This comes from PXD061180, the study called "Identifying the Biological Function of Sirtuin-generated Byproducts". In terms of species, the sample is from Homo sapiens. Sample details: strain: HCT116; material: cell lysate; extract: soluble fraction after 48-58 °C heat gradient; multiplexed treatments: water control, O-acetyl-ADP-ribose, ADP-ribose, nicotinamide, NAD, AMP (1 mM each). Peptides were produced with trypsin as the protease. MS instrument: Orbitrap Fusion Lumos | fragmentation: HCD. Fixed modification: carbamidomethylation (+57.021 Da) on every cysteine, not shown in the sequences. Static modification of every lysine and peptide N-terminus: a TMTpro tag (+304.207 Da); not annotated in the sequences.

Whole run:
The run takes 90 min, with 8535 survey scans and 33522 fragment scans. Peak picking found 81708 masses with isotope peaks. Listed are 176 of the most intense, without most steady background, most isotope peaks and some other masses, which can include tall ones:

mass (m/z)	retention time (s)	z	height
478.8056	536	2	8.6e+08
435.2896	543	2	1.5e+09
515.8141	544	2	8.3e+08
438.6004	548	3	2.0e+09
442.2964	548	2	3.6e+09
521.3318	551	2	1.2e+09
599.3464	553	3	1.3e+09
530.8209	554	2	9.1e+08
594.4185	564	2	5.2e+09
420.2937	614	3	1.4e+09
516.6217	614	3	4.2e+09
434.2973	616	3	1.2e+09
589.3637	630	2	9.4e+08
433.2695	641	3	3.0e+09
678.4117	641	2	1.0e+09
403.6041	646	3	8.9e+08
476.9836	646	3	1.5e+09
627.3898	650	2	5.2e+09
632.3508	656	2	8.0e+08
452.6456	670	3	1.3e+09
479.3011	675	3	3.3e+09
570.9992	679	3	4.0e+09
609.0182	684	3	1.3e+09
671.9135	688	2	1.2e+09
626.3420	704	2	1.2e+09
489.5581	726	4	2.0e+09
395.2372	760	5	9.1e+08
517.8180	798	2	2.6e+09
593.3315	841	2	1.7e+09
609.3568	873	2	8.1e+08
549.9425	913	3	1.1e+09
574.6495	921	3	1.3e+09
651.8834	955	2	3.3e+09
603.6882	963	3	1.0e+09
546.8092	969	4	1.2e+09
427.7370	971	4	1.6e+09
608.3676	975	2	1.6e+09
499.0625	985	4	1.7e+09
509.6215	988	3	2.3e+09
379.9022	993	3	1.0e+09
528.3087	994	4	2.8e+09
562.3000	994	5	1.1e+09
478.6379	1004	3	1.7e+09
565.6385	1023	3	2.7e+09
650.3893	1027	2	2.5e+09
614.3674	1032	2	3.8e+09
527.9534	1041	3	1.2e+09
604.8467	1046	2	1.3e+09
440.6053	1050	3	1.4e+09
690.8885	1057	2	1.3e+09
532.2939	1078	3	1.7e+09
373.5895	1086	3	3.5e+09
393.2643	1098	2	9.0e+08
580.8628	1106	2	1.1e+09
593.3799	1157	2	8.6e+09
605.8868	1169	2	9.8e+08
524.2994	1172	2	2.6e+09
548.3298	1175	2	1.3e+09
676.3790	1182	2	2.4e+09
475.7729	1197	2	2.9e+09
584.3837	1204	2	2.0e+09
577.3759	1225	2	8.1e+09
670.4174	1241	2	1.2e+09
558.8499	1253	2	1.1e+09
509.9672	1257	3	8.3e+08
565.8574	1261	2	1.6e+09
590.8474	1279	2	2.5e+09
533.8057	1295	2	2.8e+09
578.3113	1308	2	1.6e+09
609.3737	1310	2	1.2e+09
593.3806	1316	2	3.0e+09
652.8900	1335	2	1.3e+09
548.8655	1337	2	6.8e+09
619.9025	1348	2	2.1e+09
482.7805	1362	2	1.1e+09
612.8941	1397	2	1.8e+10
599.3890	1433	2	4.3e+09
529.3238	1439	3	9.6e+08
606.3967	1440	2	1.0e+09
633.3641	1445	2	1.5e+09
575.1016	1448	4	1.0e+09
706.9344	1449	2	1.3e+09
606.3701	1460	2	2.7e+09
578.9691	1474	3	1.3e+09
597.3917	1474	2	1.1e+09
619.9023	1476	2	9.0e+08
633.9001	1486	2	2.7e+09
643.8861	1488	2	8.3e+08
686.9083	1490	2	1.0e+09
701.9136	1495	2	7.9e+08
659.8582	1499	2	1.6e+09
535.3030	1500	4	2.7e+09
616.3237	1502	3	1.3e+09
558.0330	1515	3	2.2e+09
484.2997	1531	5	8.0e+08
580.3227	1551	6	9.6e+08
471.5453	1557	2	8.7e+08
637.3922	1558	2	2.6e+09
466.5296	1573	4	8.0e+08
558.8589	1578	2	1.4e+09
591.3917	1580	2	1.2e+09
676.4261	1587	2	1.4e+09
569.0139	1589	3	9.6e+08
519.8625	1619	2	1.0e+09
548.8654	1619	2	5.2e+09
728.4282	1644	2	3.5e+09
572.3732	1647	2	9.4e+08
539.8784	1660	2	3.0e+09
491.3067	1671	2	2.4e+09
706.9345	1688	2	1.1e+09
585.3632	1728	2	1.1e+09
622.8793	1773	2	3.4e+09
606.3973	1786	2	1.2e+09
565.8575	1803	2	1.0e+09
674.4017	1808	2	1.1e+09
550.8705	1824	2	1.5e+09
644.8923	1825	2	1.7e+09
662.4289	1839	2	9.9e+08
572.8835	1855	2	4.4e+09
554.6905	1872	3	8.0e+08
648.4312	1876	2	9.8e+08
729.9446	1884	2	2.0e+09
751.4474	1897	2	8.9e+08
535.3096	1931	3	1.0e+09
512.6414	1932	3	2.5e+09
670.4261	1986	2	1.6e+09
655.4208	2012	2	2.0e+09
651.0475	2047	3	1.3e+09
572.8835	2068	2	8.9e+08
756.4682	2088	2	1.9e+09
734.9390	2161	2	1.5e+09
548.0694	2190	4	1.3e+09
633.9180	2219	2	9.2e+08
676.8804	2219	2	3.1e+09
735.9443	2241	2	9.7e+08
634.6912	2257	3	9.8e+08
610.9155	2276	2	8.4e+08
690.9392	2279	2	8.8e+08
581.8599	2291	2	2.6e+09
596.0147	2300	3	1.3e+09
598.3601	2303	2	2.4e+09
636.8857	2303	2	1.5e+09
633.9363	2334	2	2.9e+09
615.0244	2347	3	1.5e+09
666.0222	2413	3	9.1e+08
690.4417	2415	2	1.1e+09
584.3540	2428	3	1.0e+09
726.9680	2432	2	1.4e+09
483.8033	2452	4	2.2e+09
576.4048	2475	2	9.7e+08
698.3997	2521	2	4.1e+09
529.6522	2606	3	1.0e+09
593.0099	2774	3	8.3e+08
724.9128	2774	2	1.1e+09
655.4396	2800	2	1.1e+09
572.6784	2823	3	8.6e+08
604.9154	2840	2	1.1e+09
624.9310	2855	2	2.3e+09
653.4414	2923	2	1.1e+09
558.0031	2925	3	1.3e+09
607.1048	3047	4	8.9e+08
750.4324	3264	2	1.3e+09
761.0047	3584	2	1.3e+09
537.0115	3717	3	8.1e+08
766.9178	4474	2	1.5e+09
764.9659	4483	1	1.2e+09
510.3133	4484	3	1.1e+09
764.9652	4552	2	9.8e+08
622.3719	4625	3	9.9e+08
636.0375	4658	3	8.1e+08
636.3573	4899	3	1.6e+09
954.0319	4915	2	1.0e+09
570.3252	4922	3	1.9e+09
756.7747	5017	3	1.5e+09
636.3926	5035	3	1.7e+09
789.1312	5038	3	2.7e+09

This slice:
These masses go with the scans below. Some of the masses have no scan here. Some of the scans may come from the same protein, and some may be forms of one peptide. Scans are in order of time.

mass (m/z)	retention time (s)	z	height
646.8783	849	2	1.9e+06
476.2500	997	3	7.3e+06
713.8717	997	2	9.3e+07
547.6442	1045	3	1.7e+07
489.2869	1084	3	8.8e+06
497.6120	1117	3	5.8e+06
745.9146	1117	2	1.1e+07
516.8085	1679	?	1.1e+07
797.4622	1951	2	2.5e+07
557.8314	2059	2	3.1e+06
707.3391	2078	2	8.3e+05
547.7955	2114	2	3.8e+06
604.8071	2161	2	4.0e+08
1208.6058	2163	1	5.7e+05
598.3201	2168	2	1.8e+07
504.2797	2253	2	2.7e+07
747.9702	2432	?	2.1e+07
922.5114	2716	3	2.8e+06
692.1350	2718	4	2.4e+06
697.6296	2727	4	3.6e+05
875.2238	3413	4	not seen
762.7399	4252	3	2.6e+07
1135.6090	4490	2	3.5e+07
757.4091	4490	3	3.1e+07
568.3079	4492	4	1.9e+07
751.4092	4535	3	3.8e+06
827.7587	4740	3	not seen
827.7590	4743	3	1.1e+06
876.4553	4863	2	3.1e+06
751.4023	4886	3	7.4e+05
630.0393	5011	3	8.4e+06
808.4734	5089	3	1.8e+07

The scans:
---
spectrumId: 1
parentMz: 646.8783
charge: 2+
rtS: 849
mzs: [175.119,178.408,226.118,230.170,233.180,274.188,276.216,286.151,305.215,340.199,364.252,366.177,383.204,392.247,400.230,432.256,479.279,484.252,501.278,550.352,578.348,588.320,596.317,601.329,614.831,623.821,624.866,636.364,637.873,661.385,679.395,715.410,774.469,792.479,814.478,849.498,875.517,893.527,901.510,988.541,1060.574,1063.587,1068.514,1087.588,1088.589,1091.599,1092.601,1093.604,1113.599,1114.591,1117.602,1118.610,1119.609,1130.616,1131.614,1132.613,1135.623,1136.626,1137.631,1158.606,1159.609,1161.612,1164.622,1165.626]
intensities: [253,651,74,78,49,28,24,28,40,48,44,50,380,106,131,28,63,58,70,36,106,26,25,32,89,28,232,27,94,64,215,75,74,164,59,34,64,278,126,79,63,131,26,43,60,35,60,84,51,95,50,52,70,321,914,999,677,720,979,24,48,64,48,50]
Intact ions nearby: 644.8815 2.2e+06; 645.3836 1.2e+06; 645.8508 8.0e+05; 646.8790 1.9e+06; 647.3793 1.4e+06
Fragment assignments: 175.119 (y1+), 286.151 (y2-NH3+), 305.215 (cleaved tag), 364.252 (a1+), 383.204 (y3-NH3+), 392.247 (b1+), 400.230 (y3+), 479.279 (b2+), 484.252 (y4-NH3+), 501.278 (y4+), 550.352 (a3+), 578.348 (b3+), 637.873 (parent-H2O++), 661.385 (b4-H2O+), 679.395 (b4+), 715.410 (y6+), 774.469 (b5-H2O+), 792.479 (b5+), 814.478 (y7+), 875.517 (b6-H2O+), 893.527 (b6+), 901.510 (y8+)
Candidate: SSVTITPQR, 99%
From: CD276 antigen (CD276, Q5ZPR3)

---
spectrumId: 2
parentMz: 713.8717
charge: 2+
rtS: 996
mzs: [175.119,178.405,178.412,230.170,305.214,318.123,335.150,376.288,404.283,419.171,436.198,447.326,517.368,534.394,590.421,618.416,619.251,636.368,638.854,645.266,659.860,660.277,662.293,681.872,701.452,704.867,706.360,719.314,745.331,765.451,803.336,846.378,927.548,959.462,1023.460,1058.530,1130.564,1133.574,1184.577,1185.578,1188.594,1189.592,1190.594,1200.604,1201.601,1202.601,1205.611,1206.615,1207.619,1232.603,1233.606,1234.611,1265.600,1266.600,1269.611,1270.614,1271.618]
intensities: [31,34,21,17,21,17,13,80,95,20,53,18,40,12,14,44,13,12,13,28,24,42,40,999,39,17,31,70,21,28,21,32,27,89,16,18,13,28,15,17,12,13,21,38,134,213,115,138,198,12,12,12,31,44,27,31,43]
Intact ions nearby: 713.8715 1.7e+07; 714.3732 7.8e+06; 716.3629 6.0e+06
Fragment assignments: 175.119 (y1+), 305.214 (cleaved tag), 318.123 (y2-NH3+), 335.150 (y2+), 376.288 (a1+), 404.283 (b1+), 419.171 (y3-NH3+), 436.198 (y3+), 517.368 (b2+), 590.421 (a3+), 618.416 (b3+), 645.266 (y5-NH3+), 662.293 (y5+), 681.872 (parent-CH4SO++), 701.452 (b4-CH4SO+), 704.867 (parent-H2O++), 745.331 (y6-CH4SO+), 765.451 (b4+), 846.378 (y7-CH4SO+), 927.548 (b6-CH4SO+), 959.462 (y8-CH4SO+), 1023.460 (y8+), 1234.611 (b8-H2O+)
Candidate: VLTM[Oxidation]PETCR, 99%
From: 26S proteasome non-ATPase regulatory subunit 1 (PSMD1, Q99460)

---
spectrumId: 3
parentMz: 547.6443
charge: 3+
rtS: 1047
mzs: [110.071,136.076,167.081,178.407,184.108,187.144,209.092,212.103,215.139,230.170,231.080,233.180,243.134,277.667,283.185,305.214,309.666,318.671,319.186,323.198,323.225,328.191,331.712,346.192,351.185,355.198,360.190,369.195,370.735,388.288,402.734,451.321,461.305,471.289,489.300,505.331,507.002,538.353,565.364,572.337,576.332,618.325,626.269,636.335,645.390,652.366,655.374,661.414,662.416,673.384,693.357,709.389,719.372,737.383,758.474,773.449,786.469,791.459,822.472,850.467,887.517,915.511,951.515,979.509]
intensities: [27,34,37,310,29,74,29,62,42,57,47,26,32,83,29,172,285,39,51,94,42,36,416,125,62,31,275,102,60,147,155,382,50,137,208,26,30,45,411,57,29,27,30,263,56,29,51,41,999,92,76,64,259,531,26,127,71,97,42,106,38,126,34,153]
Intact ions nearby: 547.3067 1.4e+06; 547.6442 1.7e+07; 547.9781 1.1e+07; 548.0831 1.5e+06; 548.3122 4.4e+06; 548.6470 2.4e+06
Fragment assignments: 184.108 (PN-CO internal), 187.144 (TL-CO internal), 212.103 (PN internal), 215.139 (TL internal), 243.134 (LE internal), 283.185 (y2++), 305.214 (cleaved tag), 323.198 (y3-NH3++), 331.712 (y3++), 451.321 (y1+), 461.305 (a2+), 471.289 (b2-H2O+), 489.300 (b2+), 565.364 (y2+), 572.337 (b3-CH4SO+), 618.325 (b3-H2O+), 636.335 (b3+), 645.390 (y3-NH3+), 662.416 (y3+), 673.384 (b4-CH4SO+), 709.389 (a4+), 719.372 (b4-H2O+), 737.383 (b4+), 773.449 (y4-H2O+), 786.469 (b5-CH4SO+), 791.459 (y4+), 822.472 (a5+), 850.467 (b5+), 887.517 (y5-NH3+), 915.511 (b6-CH4SO+), 951.515 (a6+), 979.509 (b6+)
Candidate: PSM[Oxidation]TLEPNK, 99%
From: CD276 antigen (CD276, Q5ZPR3)

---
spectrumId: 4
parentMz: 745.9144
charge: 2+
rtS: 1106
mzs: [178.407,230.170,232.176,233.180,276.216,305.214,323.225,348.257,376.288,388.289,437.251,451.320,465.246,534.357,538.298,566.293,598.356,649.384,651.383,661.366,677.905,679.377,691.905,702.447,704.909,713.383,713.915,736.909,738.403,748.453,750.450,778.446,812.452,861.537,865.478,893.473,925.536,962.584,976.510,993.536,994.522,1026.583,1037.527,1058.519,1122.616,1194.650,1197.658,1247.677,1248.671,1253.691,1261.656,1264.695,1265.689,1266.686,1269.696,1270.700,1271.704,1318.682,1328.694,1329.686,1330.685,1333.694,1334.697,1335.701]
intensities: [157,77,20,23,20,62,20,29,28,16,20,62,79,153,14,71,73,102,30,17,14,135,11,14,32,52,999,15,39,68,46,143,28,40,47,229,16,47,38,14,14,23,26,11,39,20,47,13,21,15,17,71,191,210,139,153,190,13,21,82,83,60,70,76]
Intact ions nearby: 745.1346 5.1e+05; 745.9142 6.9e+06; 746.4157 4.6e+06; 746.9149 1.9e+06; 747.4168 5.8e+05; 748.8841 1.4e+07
Fragment assignments: 305.214 (cleaved tag), 437.251 (a1+), 451.320 (y1+), 465.246 (b1+), 534.357 (y2-CH4SO+), 538.298 (a2+), 566.293 (b2+), 598.356 (y2+), 649.384 (y3-CH4SO+), 651.383 (a3+), 661.366 (b3-H2O+), 679.377 (b3+), 713.383 (y3+), 713.915 (parent-CH4SO++), 736.909 (parent-H2O++), 748.453 (y4-CH4SO+), 750.450 (a4+), 778.446 (b4+), 812.452 (y4+), 861.537 (y5-CH4SO+), 865.478 (a5+), 893.473 (b5+), 925.536 (y5+), 962.584 (y6-CH4SO+), 976.510 (b6-CH4SO+), 1026.583 (y6+)
Candidate: CTLVDM[Oxidation]K, 99%
From: Bifunctional phosphoribosylaminoimidazole carboxylase/phosphoribosylaminoimidazole succinocarboxamide synthetase (PAICS, P22234)

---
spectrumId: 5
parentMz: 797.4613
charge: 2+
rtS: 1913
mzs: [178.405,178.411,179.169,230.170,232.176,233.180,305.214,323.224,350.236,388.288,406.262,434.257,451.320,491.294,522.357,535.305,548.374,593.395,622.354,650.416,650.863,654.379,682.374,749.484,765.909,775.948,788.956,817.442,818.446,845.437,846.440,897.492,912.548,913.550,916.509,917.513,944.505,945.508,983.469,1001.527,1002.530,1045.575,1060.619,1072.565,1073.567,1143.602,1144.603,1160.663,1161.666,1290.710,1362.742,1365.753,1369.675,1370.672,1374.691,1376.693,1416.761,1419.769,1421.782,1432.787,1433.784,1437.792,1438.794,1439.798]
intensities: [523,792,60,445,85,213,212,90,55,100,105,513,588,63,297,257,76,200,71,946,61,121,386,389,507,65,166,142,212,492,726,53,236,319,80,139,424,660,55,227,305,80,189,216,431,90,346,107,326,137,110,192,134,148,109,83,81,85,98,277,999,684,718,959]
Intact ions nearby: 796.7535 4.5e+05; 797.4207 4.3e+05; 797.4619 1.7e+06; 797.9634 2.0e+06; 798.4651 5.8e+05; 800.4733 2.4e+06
Fragment assignments: 305.214 (cleaved tag), 406.262 (a1+), 434.257 (b1+), 451.320 (y1+), 522.357 (y2+), 535.305 (b2+), 593.395 (y3+), 650.416 (y4+), 654.379 (a3+), 682.374 (b3+), 749.484 (y5+), 817.442 (a4+), 845.437 (b4+), 912.548 (y6+), 916.509 (a5+), 944.505 (b5+), 1001.527 (b6+), 1072.565 (b7+), 1143.602 (b8+), 1160.663 (y8+)
Candidate: ETFYVGAAK, 99%
From: Fas apoptotic inhibitory molecule 1 (FAIM, Q9NVQ4)

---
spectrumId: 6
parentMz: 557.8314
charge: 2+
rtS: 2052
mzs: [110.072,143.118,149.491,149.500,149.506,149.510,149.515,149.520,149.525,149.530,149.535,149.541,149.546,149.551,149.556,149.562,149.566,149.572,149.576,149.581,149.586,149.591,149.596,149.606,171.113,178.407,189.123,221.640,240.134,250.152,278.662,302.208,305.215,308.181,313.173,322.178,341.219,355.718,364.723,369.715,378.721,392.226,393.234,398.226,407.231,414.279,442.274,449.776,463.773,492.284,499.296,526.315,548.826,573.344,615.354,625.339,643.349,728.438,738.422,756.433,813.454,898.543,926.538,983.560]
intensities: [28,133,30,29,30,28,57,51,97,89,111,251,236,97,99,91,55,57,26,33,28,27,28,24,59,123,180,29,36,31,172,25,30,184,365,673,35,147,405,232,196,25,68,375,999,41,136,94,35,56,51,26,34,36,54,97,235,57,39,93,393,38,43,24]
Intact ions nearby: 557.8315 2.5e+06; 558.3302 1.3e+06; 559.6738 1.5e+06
Fragment assignments: 110.072 (imm H), 171.113 (y2-H2O+), 189.123 (y2+), 302.208 (y3+), 305.215 (cleaved tag), 313.173 (b4-H2O++), 322.178 (b4++), 341.219 (y4-H2O+), 369.715 (b5-H2O++), 378.721 (b5++), 398.226 (b6-H2O++), 407.231 (b6++), 414.279 (a1+), 442.274 (b1+), 463.773 (b7++), 492.284 (b8++), 499.296 (b2+), 548.826 (parent-H2O++), 615.354 (a4+), 625.339 (b4-H2O+), 643.349 (b4+), 728.438 (a5+), 738.422 (b5-H2O+), 756.433 (b5+), 813.454 (b6+), 898.543 (a7+), 926.538 (b7+), 983.560 (b8+)
Candidate: HGGSLGLGL, 99%
From: 26S proteasome non-ATPase regulatory subunit 1 (PSMD1, Q99460)

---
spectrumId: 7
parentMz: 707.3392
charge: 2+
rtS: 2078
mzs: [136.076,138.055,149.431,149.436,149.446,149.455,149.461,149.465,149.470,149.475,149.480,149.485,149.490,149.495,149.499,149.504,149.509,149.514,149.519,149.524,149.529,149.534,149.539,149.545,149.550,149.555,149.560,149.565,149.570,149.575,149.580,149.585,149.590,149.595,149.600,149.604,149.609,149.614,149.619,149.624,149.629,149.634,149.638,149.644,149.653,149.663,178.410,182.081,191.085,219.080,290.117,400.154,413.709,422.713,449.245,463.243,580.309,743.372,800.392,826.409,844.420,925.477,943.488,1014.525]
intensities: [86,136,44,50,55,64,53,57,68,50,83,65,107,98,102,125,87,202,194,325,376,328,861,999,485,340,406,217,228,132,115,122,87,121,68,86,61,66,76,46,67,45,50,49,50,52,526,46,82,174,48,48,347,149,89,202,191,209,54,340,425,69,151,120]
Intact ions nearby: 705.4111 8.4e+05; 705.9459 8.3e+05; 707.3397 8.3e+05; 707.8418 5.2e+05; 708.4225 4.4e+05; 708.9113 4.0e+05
Fragment assignments: 136.076 (imm Y), 182.081 (y1+), 400.154 (y3+), 580.309 (b3+), 743.372 (b4+), 826.409 (b5-H2O+), 844.420 (b5+), 925.477 (b6-H2O+), 943.488 (b6+), 1014.525 (b7+)
Candidate: SGMYTVAM[Oxidation]AY, 99%
From: 26S proteasome non-ATPase regulatory subunit 1 (PSMD1, Q99460)

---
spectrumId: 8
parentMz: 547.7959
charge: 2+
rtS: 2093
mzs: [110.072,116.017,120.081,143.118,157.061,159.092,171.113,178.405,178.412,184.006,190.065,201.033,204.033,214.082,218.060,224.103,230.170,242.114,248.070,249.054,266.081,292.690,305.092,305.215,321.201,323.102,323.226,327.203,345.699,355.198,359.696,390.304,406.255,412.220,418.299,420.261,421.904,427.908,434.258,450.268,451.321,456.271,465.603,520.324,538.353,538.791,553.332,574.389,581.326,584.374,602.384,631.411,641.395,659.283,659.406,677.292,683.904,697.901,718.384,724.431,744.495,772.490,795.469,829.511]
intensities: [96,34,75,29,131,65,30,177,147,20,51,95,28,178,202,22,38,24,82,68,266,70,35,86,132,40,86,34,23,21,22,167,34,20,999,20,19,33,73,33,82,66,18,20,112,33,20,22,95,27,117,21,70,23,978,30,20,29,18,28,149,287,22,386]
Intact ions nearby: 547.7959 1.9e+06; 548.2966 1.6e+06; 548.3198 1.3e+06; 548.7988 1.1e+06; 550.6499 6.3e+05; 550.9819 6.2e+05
Fragment assignments: 143.118 (GL-CO internal), 171.113 (GL internal), 190.065 (GC-CO internal), 218.060 (GC internal), 224.103 (PSG-H2O internal), 242.114 (PSG internal), 248.070 (y2-H2O+), 266.081 (y2+), 305.092 (y3-H2O+), 305.215 (cleaved tag), 323.102 (y3+), 355.198 (PSGL internal), 390.304 (a1+), 412.220 (PSGLG internal), 418.299 (b1+), 538.791 (parent-H2O++), 574.389 (a3+), 584.374 (b3-H2O+), 602.384 (b3+), 631.411 (a4+), 641.395 (b4-H2O+), 659.283 (y7-H2O+), 659.406 (b4+), 677.292 (y7+), 744.495 (a5+), 772.490 (b5+), 829.511 (b6+)
Candidate: LPSGLGCS, 95%
From: Bifunctional phosphoribosylaminoimidazole carboxylase/phosphoribosylaminoimidazole succinocarboxamide synthetase (PAICS, P22234)

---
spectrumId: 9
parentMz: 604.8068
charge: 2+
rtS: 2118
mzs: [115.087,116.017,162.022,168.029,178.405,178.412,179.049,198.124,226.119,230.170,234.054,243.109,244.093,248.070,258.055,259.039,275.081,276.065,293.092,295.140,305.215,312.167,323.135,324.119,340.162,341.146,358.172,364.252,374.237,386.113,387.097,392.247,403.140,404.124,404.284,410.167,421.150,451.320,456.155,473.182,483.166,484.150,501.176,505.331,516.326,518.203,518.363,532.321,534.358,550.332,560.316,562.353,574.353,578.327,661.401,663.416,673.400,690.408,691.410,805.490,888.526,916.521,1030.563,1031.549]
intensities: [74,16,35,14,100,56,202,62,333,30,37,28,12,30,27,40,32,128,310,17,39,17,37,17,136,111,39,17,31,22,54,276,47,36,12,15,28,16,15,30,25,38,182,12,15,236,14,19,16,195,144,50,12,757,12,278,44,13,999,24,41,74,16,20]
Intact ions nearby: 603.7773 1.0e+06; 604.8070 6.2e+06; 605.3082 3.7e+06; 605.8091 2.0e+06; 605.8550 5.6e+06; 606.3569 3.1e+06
Fragment assignments: 179.049 (y1+), 198.124 (PQ-CO internal), 226.119 (PQ internal), 243.109 (QN internal), 275.081 (y2-H2O+), 276.065 (y2-NH3+), 293.092 (y2+), 305.215 (cleaved tag), 340.162 (PQN internal), 364.252 (a1+), 392.247 (b1+), 403.140 (y3-H2O+), 404.124 (y3-NH3+), 421.150 (y3+), 501.176 (y4-NH3+), 518.203 (y4+), 550.332 (a2+), 560.316 (b2-H2O+), 578.327 (b2+), 663.416 (a3+), 673.400 (b3-H2O+), 691.410 (b3+), 888.526 (a5+), 916.521 (b5+), 1030.563 (b6+)
Candidate: SWLPQNC, 99%
From: Bifunctional phosphoribosylaminoimidazole carboxylase/phosphoribosylaminoimidazole succinocarboxamide synthetase (PAICS, P22234)

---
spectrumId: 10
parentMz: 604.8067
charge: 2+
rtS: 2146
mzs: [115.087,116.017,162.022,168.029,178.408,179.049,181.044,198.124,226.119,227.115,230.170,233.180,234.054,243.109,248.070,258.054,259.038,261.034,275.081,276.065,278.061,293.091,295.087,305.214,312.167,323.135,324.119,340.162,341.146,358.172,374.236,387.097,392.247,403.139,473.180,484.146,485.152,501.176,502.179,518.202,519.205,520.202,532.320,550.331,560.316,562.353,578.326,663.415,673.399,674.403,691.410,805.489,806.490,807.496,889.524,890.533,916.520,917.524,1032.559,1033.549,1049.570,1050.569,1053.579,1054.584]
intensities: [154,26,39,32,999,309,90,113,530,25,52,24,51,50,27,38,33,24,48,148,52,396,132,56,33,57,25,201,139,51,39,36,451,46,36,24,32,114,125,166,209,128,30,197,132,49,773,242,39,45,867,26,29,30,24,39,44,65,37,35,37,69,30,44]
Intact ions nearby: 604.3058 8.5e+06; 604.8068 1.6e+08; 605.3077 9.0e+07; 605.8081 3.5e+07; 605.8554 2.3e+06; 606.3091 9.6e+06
Same precursor as scan 9 and at about the same time. Shared peaks include that scan's b1+, b2+, b3+, b5+, y1+, y2+ and y4+.
Fragment assignments: 179.049 (y1+), 198.124 (PQ-CO internal), 226.119 (PQ internal), 243.109 (QN internal), 275.081 (y2-H2O+), 276.065 (y2-NH3+), 293.091 (y2+), 305.214 (cleaved tag), 340.162 (PQN internal), 392.247 (b1+), 403.139 (y3-H2O+), 501.176 (y4-NH3+), 518.202 (y4+), 550.331 (a2+), 560.316 (b2-H2O+), 578.326 (b2+), 663.415 (a3+), 673.399 (b3-H2O+), 691.410 (b3+), 916.520 (b5+)
Candidate: SWLPQNC, 95%
From: Bifunctional phosphoribosylaminoimidazole carboxylase/phosphoribosylaminoimidazole succinocarboxamide synthetase (PAICS, P22234)

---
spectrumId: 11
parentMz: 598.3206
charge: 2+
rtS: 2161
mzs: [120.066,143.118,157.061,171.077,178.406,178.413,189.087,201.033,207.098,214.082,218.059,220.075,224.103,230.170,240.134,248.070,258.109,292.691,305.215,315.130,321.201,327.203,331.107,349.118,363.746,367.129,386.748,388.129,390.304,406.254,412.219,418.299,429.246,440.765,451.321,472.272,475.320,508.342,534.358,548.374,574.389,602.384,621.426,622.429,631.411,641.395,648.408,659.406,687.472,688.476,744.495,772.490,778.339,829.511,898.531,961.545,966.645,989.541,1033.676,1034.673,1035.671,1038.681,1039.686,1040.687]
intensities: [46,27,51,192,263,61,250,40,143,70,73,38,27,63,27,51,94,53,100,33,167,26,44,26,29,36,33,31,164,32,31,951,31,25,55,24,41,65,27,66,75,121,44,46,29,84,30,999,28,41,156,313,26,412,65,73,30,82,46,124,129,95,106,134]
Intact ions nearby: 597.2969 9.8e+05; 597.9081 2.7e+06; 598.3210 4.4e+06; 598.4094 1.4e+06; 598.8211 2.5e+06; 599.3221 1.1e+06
Against scan 8, the neutral mass is about 101.05 Da heavier. The peaks in common include that scan's b1+, b3+, b4+, b5+ and b6+. Shifted by that mass: that scan's y2+ to 367.129 (y3+ here), y7+ to 778.339 (y8+ here).
Fragment assignments: 120.066 (y1+), 189.087 (y2-H2O+), 207.098 (y2+), 218.059 (GC internal), 220.075 (CS-CO internal), 248.070 (CS internal), 305.215 (cleaved tag), 349.118 (y3-H2O+), 367.129 (y3+), 390.304 (a1+), 412.219 (PSGLG internal), 418.299 (b1+), 574.389 (a3+), 602.384 (b3+), 631.411 (a4+), 641.395 (b4-H2O+), 659.406 (b4+), 744.495 (a5+), 772.490 (b5+), 778.339 (y8+), 829.511 (b6+), 961.545 (a7+), 989.541 (b7+)
Candidate: LPSGLGCST, 99%
From: Bifunctional phosphoribosylaminoimidazole carboxylase/phosphoribosylaminoimidazole succinocarboxamide synthetase (PAICS, P22234)

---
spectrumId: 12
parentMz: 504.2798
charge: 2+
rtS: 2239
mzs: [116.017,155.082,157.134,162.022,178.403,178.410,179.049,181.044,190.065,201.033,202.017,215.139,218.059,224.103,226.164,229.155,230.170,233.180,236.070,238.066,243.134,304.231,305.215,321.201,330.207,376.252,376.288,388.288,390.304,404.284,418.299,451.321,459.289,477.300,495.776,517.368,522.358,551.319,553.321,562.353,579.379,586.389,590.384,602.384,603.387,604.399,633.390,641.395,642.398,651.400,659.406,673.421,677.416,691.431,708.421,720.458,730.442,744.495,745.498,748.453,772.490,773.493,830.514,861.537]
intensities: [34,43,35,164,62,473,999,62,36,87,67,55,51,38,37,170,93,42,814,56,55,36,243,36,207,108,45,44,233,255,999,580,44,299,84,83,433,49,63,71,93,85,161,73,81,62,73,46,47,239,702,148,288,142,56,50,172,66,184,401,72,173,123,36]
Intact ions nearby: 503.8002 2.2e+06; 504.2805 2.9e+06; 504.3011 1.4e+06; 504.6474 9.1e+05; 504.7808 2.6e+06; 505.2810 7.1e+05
Against scan 8, this peptide measures about 87.03 Da lighter. The peaks in common include that scan's b1+, b3+, b4+ and b5+. Shifted by that mass: scan 8's y2+ to 179.049 (y1+ here), y3+ to 236.070 (y2+ here).
Fragment assignments: 179.049 (y1+), 218.059 (y2-H2O+), 236.070 (y2+), 305.215 (cleaved tag), 390.304 (a1+), 418.299 (b1+), 602.384 (b3+), 641.395 (b4-H2O+), 659.406 (b4+), 744.495 (a5+), 772.490 (b5+)
Candidate: LPSGLGC, 95%
From: Bifunctional phosphoribosylaminoimidazole carboxylase/phosphoribosylaminoimidazole succinocarboxamide synthetase (PAICS, P22234)

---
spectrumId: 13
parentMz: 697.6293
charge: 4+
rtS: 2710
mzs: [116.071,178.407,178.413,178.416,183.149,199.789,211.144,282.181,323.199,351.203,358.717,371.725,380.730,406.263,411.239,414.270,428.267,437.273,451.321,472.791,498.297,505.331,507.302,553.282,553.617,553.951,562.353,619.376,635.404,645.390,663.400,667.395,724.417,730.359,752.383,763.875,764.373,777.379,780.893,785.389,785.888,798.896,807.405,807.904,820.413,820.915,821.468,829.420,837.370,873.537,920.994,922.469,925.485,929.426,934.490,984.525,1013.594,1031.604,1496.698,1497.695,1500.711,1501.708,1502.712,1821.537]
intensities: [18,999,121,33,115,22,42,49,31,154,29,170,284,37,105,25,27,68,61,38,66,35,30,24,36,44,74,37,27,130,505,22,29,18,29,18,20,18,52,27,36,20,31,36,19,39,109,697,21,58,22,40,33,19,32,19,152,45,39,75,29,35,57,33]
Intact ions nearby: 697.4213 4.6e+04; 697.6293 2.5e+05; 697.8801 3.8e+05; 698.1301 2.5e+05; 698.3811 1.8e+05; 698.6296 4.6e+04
Fragment assignments: none
Candidate: no confident match

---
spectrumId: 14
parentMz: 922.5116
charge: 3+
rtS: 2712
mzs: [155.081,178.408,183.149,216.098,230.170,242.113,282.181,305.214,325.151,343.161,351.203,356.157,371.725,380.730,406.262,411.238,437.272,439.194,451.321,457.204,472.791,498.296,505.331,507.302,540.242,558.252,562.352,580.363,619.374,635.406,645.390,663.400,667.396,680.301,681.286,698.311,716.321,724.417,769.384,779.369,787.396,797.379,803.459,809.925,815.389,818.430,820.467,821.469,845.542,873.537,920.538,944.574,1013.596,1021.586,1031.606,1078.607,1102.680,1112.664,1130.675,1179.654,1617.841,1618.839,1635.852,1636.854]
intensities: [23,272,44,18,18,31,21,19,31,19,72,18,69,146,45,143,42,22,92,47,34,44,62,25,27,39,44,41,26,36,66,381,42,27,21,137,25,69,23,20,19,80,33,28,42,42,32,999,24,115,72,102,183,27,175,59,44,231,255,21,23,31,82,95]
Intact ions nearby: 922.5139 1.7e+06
Fragment assignments: 155.081 (PG internal), 216.098 (TN internal), 242.113 (PGS internal), 282.181 (PIA internal), 305.214 (cleaved tag), 343.161 (PGST internal), 406.262 (b1+), 411.238 (y5++), 451.321 (y1+), 457.204 (PGSTN internal), 505.331 (b2+), 558.252 (PGSTNT internal), 562.352 (b3+), 580.363 (y2+), 635.406 (a4+), 645.390 (b4-H2O+), 663.400 (b4+), 667.396 (y3+), 724.417 (y4+), 803.459 (y5-H2O+), 818.430 (y14++), 821.469 (y5+), 845.542 (a6+), 873.537 (b6+), 920.538 (y6+), 944.574 (b7+), 1013.596 (b8-H2O+), 1021.586 (y7+), 1031.606 (b8+), 1078.607 (y8+), 1102.680 (a9+), 1112.664 (b9-H2O+), 1130.675 (b9+), 1179.654 (y9+), 1617.841 (y14-H2O+), 1618.839 (y14-NH3+), 1635.852 (y14+), 1636.854 (y14+ isotope)
Candidate: TVGTPIASVPGSTNTGTVPGSEK, 99%
From: 26S proteasome non-ATPase regulatory subunit 1 (PSMD1, Q99460)

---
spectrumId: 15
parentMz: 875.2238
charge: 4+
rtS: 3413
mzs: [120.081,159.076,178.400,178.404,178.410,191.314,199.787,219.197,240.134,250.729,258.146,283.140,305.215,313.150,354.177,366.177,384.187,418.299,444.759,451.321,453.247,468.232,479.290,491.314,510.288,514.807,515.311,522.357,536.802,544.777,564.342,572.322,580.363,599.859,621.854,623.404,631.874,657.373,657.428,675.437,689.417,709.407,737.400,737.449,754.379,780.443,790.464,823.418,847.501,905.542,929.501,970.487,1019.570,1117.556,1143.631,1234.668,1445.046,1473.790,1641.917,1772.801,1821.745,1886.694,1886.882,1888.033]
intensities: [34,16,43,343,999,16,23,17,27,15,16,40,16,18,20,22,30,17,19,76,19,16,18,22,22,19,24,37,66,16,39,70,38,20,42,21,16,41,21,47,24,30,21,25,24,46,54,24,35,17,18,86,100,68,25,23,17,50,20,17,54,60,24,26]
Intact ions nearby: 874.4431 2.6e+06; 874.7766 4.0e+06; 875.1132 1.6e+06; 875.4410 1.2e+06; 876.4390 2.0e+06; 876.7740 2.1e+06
Fragment assignments: none
Candidate: no reliable match

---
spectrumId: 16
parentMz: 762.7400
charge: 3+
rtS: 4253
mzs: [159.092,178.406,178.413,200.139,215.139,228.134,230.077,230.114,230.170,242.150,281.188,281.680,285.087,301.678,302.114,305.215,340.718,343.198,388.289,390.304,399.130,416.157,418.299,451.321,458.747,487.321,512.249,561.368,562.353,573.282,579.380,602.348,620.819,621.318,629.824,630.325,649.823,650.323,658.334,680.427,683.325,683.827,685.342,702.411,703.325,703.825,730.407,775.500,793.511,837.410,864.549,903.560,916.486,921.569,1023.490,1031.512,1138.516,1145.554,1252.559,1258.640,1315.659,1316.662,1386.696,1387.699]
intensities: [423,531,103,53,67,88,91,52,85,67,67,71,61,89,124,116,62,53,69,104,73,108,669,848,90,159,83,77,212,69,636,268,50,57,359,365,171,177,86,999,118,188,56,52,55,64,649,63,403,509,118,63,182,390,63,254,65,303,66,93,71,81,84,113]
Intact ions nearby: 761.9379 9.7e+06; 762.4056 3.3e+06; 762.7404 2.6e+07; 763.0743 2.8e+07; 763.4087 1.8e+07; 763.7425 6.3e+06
Fragment assignments: none
Candidate: none found

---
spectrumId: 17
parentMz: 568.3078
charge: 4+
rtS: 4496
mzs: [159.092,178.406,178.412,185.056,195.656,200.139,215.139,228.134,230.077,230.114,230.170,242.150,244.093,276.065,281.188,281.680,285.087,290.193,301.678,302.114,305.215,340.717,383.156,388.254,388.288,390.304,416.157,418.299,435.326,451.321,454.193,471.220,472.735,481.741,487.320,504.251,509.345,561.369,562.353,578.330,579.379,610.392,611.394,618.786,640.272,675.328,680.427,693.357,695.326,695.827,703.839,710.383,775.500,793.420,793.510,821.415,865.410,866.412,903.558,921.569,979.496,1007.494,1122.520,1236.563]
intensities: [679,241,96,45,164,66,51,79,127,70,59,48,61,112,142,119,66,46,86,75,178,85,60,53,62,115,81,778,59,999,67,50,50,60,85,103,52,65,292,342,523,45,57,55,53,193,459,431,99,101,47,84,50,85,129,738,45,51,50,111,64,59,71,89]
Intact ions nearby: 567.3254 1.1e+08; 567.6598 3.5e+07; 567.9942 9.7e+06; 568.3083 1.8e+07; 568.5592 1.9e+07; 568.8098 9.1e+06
Fragment assignments: 159.092 (imm W), 200.139 (NL-CO internal), 215.139 (LT internal), 228.134 (NL internal), 230.077 (DN internal), 230.114 (TQ internal), 242.150 (LGA internal), 244.093 (DQ internal), 276.065 (CD internal), 281.680 (y2-NH3++), 290.193 (y2++), 302.114 (WD internal), 305.215 (cleaved tag), 340.717 (y3++), 388.254 (y4-H2O++), 390.304 (a1+), 416.157 (WDN internal), 418.299 (b1+), 451.321 (y1+), 561.369 (y2-H2O+), 562.353 (y2-NH3+), 578.330 (b2+), 579.379 (y2+), 680.427 (y3+), 693.357 (b3+), 775.500 (y4-H2O+), 793.420 (a4+), 793.510 (y4+), 821.415 (b4+), 903.558 (y6-H2O+), 921.569 (y6+), 979.496 (a5+), 1007.494 (b5+), 1122.520 (b6+), 1236.563 (b7+)
Candidate: ICDQWDNLGALTQK, 99%
From: Alpha-actinin-1 (ACTN1, P12814)

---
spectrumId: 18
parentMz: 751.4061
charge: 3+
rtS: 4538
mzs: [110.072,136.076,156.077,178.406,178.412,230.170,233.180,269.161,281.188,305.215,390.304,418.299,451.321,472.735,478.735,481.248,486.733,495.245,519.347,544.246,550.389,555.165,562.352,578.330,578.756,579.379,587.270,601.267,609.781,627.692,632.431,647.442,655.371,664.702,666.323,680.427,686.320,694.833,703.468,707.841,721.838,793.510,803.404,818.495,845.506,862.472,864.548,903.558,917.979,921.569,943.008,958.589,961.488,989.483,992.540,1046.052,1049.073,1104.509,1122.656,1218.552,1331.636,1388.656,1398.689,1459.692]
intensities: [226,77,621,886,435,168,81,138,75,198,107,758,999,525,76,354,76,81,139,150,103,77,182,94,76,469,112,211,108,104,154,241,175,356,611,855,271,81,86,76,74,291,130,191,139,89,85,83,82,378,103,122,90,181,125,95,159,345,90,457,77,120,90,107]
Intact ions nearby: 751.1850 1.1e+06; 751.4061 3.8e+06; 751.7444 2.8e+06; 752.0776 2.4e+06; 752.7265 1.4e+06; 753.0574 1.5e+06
Against scan 17, the neutral mass is about 18.01 Da lighter. Recurring here: scan 17's b1+, b2+, y1+, y2+, y3+, y4+ and y6+. Moved by the same mass: that scan's b4+ to 803.404, b5+ to 989.483, b6+ to 1104.509, b7+ to 1218.552.
Fragment assignments: 305.215 (cleaved tag), 390.304 (a1+), 418.299 (b1+), 451.321 (y1+), 562.352 (y2-NH3+), 578.330 (b2+), 579.379 (y2+), 680.427 (y3+), 793.510 (y4+), 803.404 (b4+), 864.548 (y5+), 903.558 (y6-H2O+), 921.569 (y6+), 961.488 (a5+), 989.483 (b5+), 1104.509 (b6+), 1218.552 (b7+), 1331.636 (b8+), 1388.656 (b9+), 1459.692 (b10+)
Candidate: ICD[Dehydrated]QWDNLGALTQK, 90%
From: Alpha-actinin-1 (ACTN1, P12814)

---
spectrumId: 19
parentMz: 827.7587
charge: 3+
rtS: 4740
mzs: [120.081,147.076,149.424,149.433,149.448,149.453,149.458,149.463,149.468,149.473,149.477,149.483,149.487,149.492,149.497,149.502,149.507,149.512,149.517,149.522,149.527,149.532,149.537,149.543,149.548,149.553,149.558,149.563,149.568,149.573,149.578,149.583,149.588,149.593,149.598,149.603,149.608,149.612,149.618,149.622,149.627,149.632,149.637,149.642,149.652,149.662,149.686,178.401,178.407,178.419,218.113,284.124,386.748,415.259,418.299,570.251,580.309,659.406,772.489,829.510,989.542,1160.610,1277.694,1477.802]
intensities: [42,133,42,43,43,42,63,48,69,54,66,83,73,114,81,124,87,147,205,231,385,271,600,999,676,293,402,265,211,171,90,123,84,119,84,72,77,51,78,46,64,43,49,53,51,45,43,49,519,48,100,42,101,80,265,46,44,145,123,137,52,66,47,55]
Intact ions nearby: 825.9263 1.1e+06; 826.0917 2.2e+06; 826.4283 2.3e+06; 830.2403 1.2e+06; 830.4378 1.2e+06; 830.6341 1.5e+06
Against scan 11, this peptide measures about 1285.63 Da heavier. Recurring here: that scan's b1+, b4+, b5+, b6+ and b7+.
Fragment assignments: 120.081 (imm F), 147.076 (y1+), 218.113 (y2+), 418.299 (b1+), 659.406 (b4+), 772.489 (b5+), 829.510 (b6+), 989.542 (b7+)
Candidate: LPSGLGCSTVLSPEGSAQFAAQ, 90%
From: Bifunctional phosphoribosylaminoimidazole carboxylase/phosphoribosylaminoimidazole succinocarboxamide synthetase (PAICS, P22234)

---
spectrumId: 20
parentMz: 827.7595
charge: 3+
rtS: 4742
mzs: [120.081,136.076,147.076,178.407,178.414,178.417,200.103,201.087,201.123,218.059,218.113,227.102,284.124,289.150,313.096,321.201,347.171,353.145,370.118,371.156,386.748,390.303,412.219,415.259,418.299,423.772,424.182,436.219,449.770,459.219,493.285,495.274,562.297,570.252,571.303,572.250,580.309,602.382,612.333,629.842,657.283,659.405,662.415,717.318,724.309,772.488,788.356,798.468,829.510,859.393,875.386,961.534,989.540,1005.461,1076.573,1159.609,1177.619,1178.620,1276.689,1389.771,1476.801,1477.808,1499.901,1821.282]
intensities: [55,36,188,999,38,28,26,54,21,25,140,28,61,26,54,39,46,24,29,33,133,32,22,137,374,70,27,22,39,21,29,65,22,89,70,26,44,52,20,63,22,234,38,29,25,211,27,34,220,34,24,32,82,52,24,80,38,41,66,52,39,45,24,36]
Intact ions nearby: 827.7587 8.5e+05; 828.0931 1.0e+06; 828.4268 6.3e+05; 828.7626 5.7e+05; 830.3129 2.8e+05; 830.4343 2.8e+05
Same precursor as scan 19 and at about the same time. The peaks in common include scan 19's b1+, b4+, b5+, b6+, b7+, y1+ and y2+.
Fragment assignments: 120.081 (imm F), 147.076 (y1+), 200.103 (y2-H2O+), 201.087 (y2-NH3+), 201.123 (TV internal), 218.059 (GC internal), 218.113 (y2+), 227.102 (PE internal), 284.124 (PEG internal), 289.150 (y3+), 347.171 (AQF internal), 371.156 (SPEG internal), 390.303 (a1+), 412.219 (PSGLG internal), 418.299 (b1+), 436.219 (y4+), 570.252 (PEGSAQ internal), 572.250 (PSGLGC internal), 602.382 (b3+), 659.405 (b4+), 772.488 (b5+), 829.510 (b6+), 989.540 (b7+), 1005.461 (y10+), 1076.573 (b8+), 1159.609 (b9-H2O+), 1177.619 (b9+), 1178.620 (b9+ isotope), 1276.689 (b10+), 1389.771 (b11+), 1476.801 (b12+), 1477.808 (b12+ isotope)
Candidate: LPSGLGCSTVLSPEGSAQFAAQ, 99%
From: Bifunctional phosphoribosylaminoimidazole carboxylase/phosphoribosylaminoimidazole succinocarboxamide synthetase (PAICS, P22234)

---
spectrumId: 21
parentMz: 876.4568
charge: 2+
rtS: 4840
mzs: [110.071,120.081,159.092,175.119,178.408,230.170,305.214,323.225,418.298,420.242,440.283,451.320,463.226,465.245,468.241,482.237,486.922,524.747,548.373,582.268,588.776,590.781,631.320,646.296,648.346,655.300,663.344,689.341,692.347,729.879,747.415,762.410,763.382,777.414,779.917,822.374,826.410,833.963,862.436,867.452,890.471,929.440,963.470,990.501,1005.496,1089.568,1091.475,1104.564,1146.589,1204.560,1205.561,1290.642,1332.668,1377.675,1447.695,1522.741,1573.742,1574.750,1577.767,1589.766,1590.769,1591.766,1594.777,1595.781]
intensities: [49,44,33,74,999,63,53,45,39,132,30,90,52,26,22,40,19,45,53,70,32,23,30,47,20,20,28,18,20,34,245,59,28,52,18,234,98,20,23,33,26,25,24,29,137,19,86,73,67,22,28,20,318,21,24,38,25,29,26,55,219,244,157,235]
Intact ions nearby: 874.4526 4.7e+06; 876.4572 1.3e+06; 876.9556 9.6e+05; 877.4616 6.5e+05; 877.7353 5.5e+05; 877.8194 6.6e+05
Fragment assignments: 159.092 (imm W), 175.119 (y1+), 305.214 (cleaved tag), 420.242 (b1+), 631.320 (y5-NH3+), 648.346 (y5+), 663.344 (b3+), 747.415 (y6+), 762.410 (b4+), 862.436 (y7+), 867.452 (parent-H2O++), 890.471 (b5+), 990.501 (y8+), 1005.496 (b6+), 1089.568 (y9+), 1104.564 (b7+), 1146.589 (y10+), 1290.642 (b8+), 1332.668 (y11+), 1377.675 (b9+)
Candidate: DWGVQDVWSSLR, 99%
From: Bifunctional phosphoribosylaminoimidazole carboxylase/phosphoribosylaminoimidazole succinocarboxamide synthetase (PAICS, P22234)

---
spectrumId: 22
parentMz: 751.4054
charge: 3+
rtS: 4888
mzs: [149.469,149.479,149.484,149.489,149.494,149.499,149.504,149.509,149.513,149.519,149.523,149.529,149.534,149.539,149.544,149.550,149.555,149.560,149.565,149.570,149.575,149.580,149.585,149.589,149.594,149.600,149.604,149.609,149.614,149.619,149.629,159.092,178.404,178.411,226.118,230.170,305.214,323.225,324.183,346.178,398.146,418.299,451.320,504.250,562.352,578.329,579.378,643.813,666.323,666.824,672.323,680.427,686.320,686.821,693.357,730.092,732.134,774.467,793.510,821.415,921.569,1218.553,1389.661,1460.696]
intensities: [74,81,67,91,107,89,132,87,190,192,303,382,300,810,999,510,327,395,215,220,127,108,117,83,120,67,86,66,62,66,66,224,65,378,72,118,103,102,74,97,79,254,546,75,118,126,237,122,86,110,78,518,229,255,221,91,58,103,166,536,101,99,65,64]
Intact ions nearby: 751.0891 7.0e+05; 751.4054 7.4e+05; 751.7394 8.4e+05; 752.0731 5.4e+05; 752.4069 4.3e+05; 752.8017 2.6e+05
The same precursor as scan 18, but 6 min later. A modification may sit on another residue here, which would move the fragments between the two sites. Recurring here: scan 18's b1+, b2+, b7+, y1+, y2+, y3+, y4+ and y6+.
Fragment assignments: 159.092 (imm W), 305.214 (cleaved tag), 398.146 (WD[Dehydrated]N internal), 418.299 (b1+), 451.320 (y1+), 562.352 (y2-NH3+), 578.329 (b2+), 579.378 (y2+), 680.427 (y3+), 693.357 (b3+), 793.510 (y4+), 821.415 (b4+), 921.569 (y6+), 1218.553 (b7+)
Candidate: ICDQWD[Dehydrated]NLGALTQK, 85%
From: Alpha-actinin-1 (ACTN1, P12814)

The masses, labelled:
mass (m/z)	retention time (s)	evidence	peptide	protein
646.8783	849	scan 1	SSVTITPQR	CD276
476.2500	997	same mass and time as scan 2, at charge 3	VLTM[Oxidation]PETCR	PSMD1
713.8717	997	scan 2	VLTM[Oxidation]PETCR	PSMD1
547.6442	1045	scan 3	PSM[Oxidation]TLEPNK	CD276
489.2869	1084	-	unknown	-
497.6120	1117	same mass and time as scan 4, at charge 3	CTLVDM[Oxidation]K	PAICS
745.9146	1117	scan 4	CTLVDM[Oxidation]K	PAICS
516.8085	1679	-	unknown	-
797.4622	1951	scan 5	ETFYVGAAK	FAIM
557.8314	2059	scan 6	HGGSLGLGL	PSMD1
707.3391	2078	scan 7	SGMYTVAM[Oxidation]AY	PSMD1
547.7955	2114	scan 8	LPSGLGCS	PAICS
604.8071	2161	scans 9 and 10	SWLPQNC	PAICS
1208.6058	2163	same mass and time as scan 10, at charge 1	SWLPQNC	PAICS
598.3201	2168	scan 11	LPSGLGCST	PAICS
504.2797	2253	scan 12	LPSGLGC	PAICS
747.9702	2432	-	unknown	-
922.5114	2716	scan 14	TVGTPIASVPGSTNTGTVPGSEK	PSMD1
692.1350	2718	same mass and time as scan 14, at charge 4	TVGTPIASVPGSTNTGTVPGSEK	PSMD1
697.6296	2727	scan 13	unknown	-
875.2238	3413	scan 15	unknown	-
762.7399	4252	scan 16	unknown	-
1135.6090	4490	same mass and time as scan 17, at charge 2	ICDQWDNLGALTQK	ACTN1
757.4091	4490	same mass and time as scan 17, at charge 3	ICDQWDNLGALTQK	ACTN1
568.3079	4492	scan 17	ICDQWDNLGALTQK	ACTN1
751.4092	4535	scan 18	ICD[Dehydrated]QWDNLGALTQK	ACTN1
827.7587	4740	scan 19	LPSGLGCSTVLSPEGSAQFAAQ	PAICS
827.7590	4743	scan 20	LPSGLGCSTVLSPEGSAQFAAQ	PAICS
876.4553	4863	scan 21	DWGVQDVWSSLR	PAICS
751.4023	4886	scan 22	ICDQWD[Dehydrated]NLGALTQK	ACTN1
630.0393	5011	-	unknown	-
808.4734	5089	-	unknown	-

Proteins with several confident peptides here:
- Scans 1 and 3: 2 peptides of CD276 antigen (CD276, Q5ZPR3). These scans cover residues 145-153 and 233-241 of its 534 residues.
- Scans 2, 6, 7 and 14: 4 peptides of 26S proteasome non-ATPase regulatory subunit 1 (PSMD1, Q99460). These scans cover residues 270-292, 475-483, 581-590 and 891-899 of its 953 residues.
- Scans 4, 8, 9, 10, 11, 12, 19, 20 and 21: 7 peptides of Bifunctional phosphoribosylaminoimidazole carboxylase/phosphoribosylaminoimidazole succinocarboxamide synthetase (PAICS, P22234). These scans cover residues 179-191 and 356-389 of its 425 residues.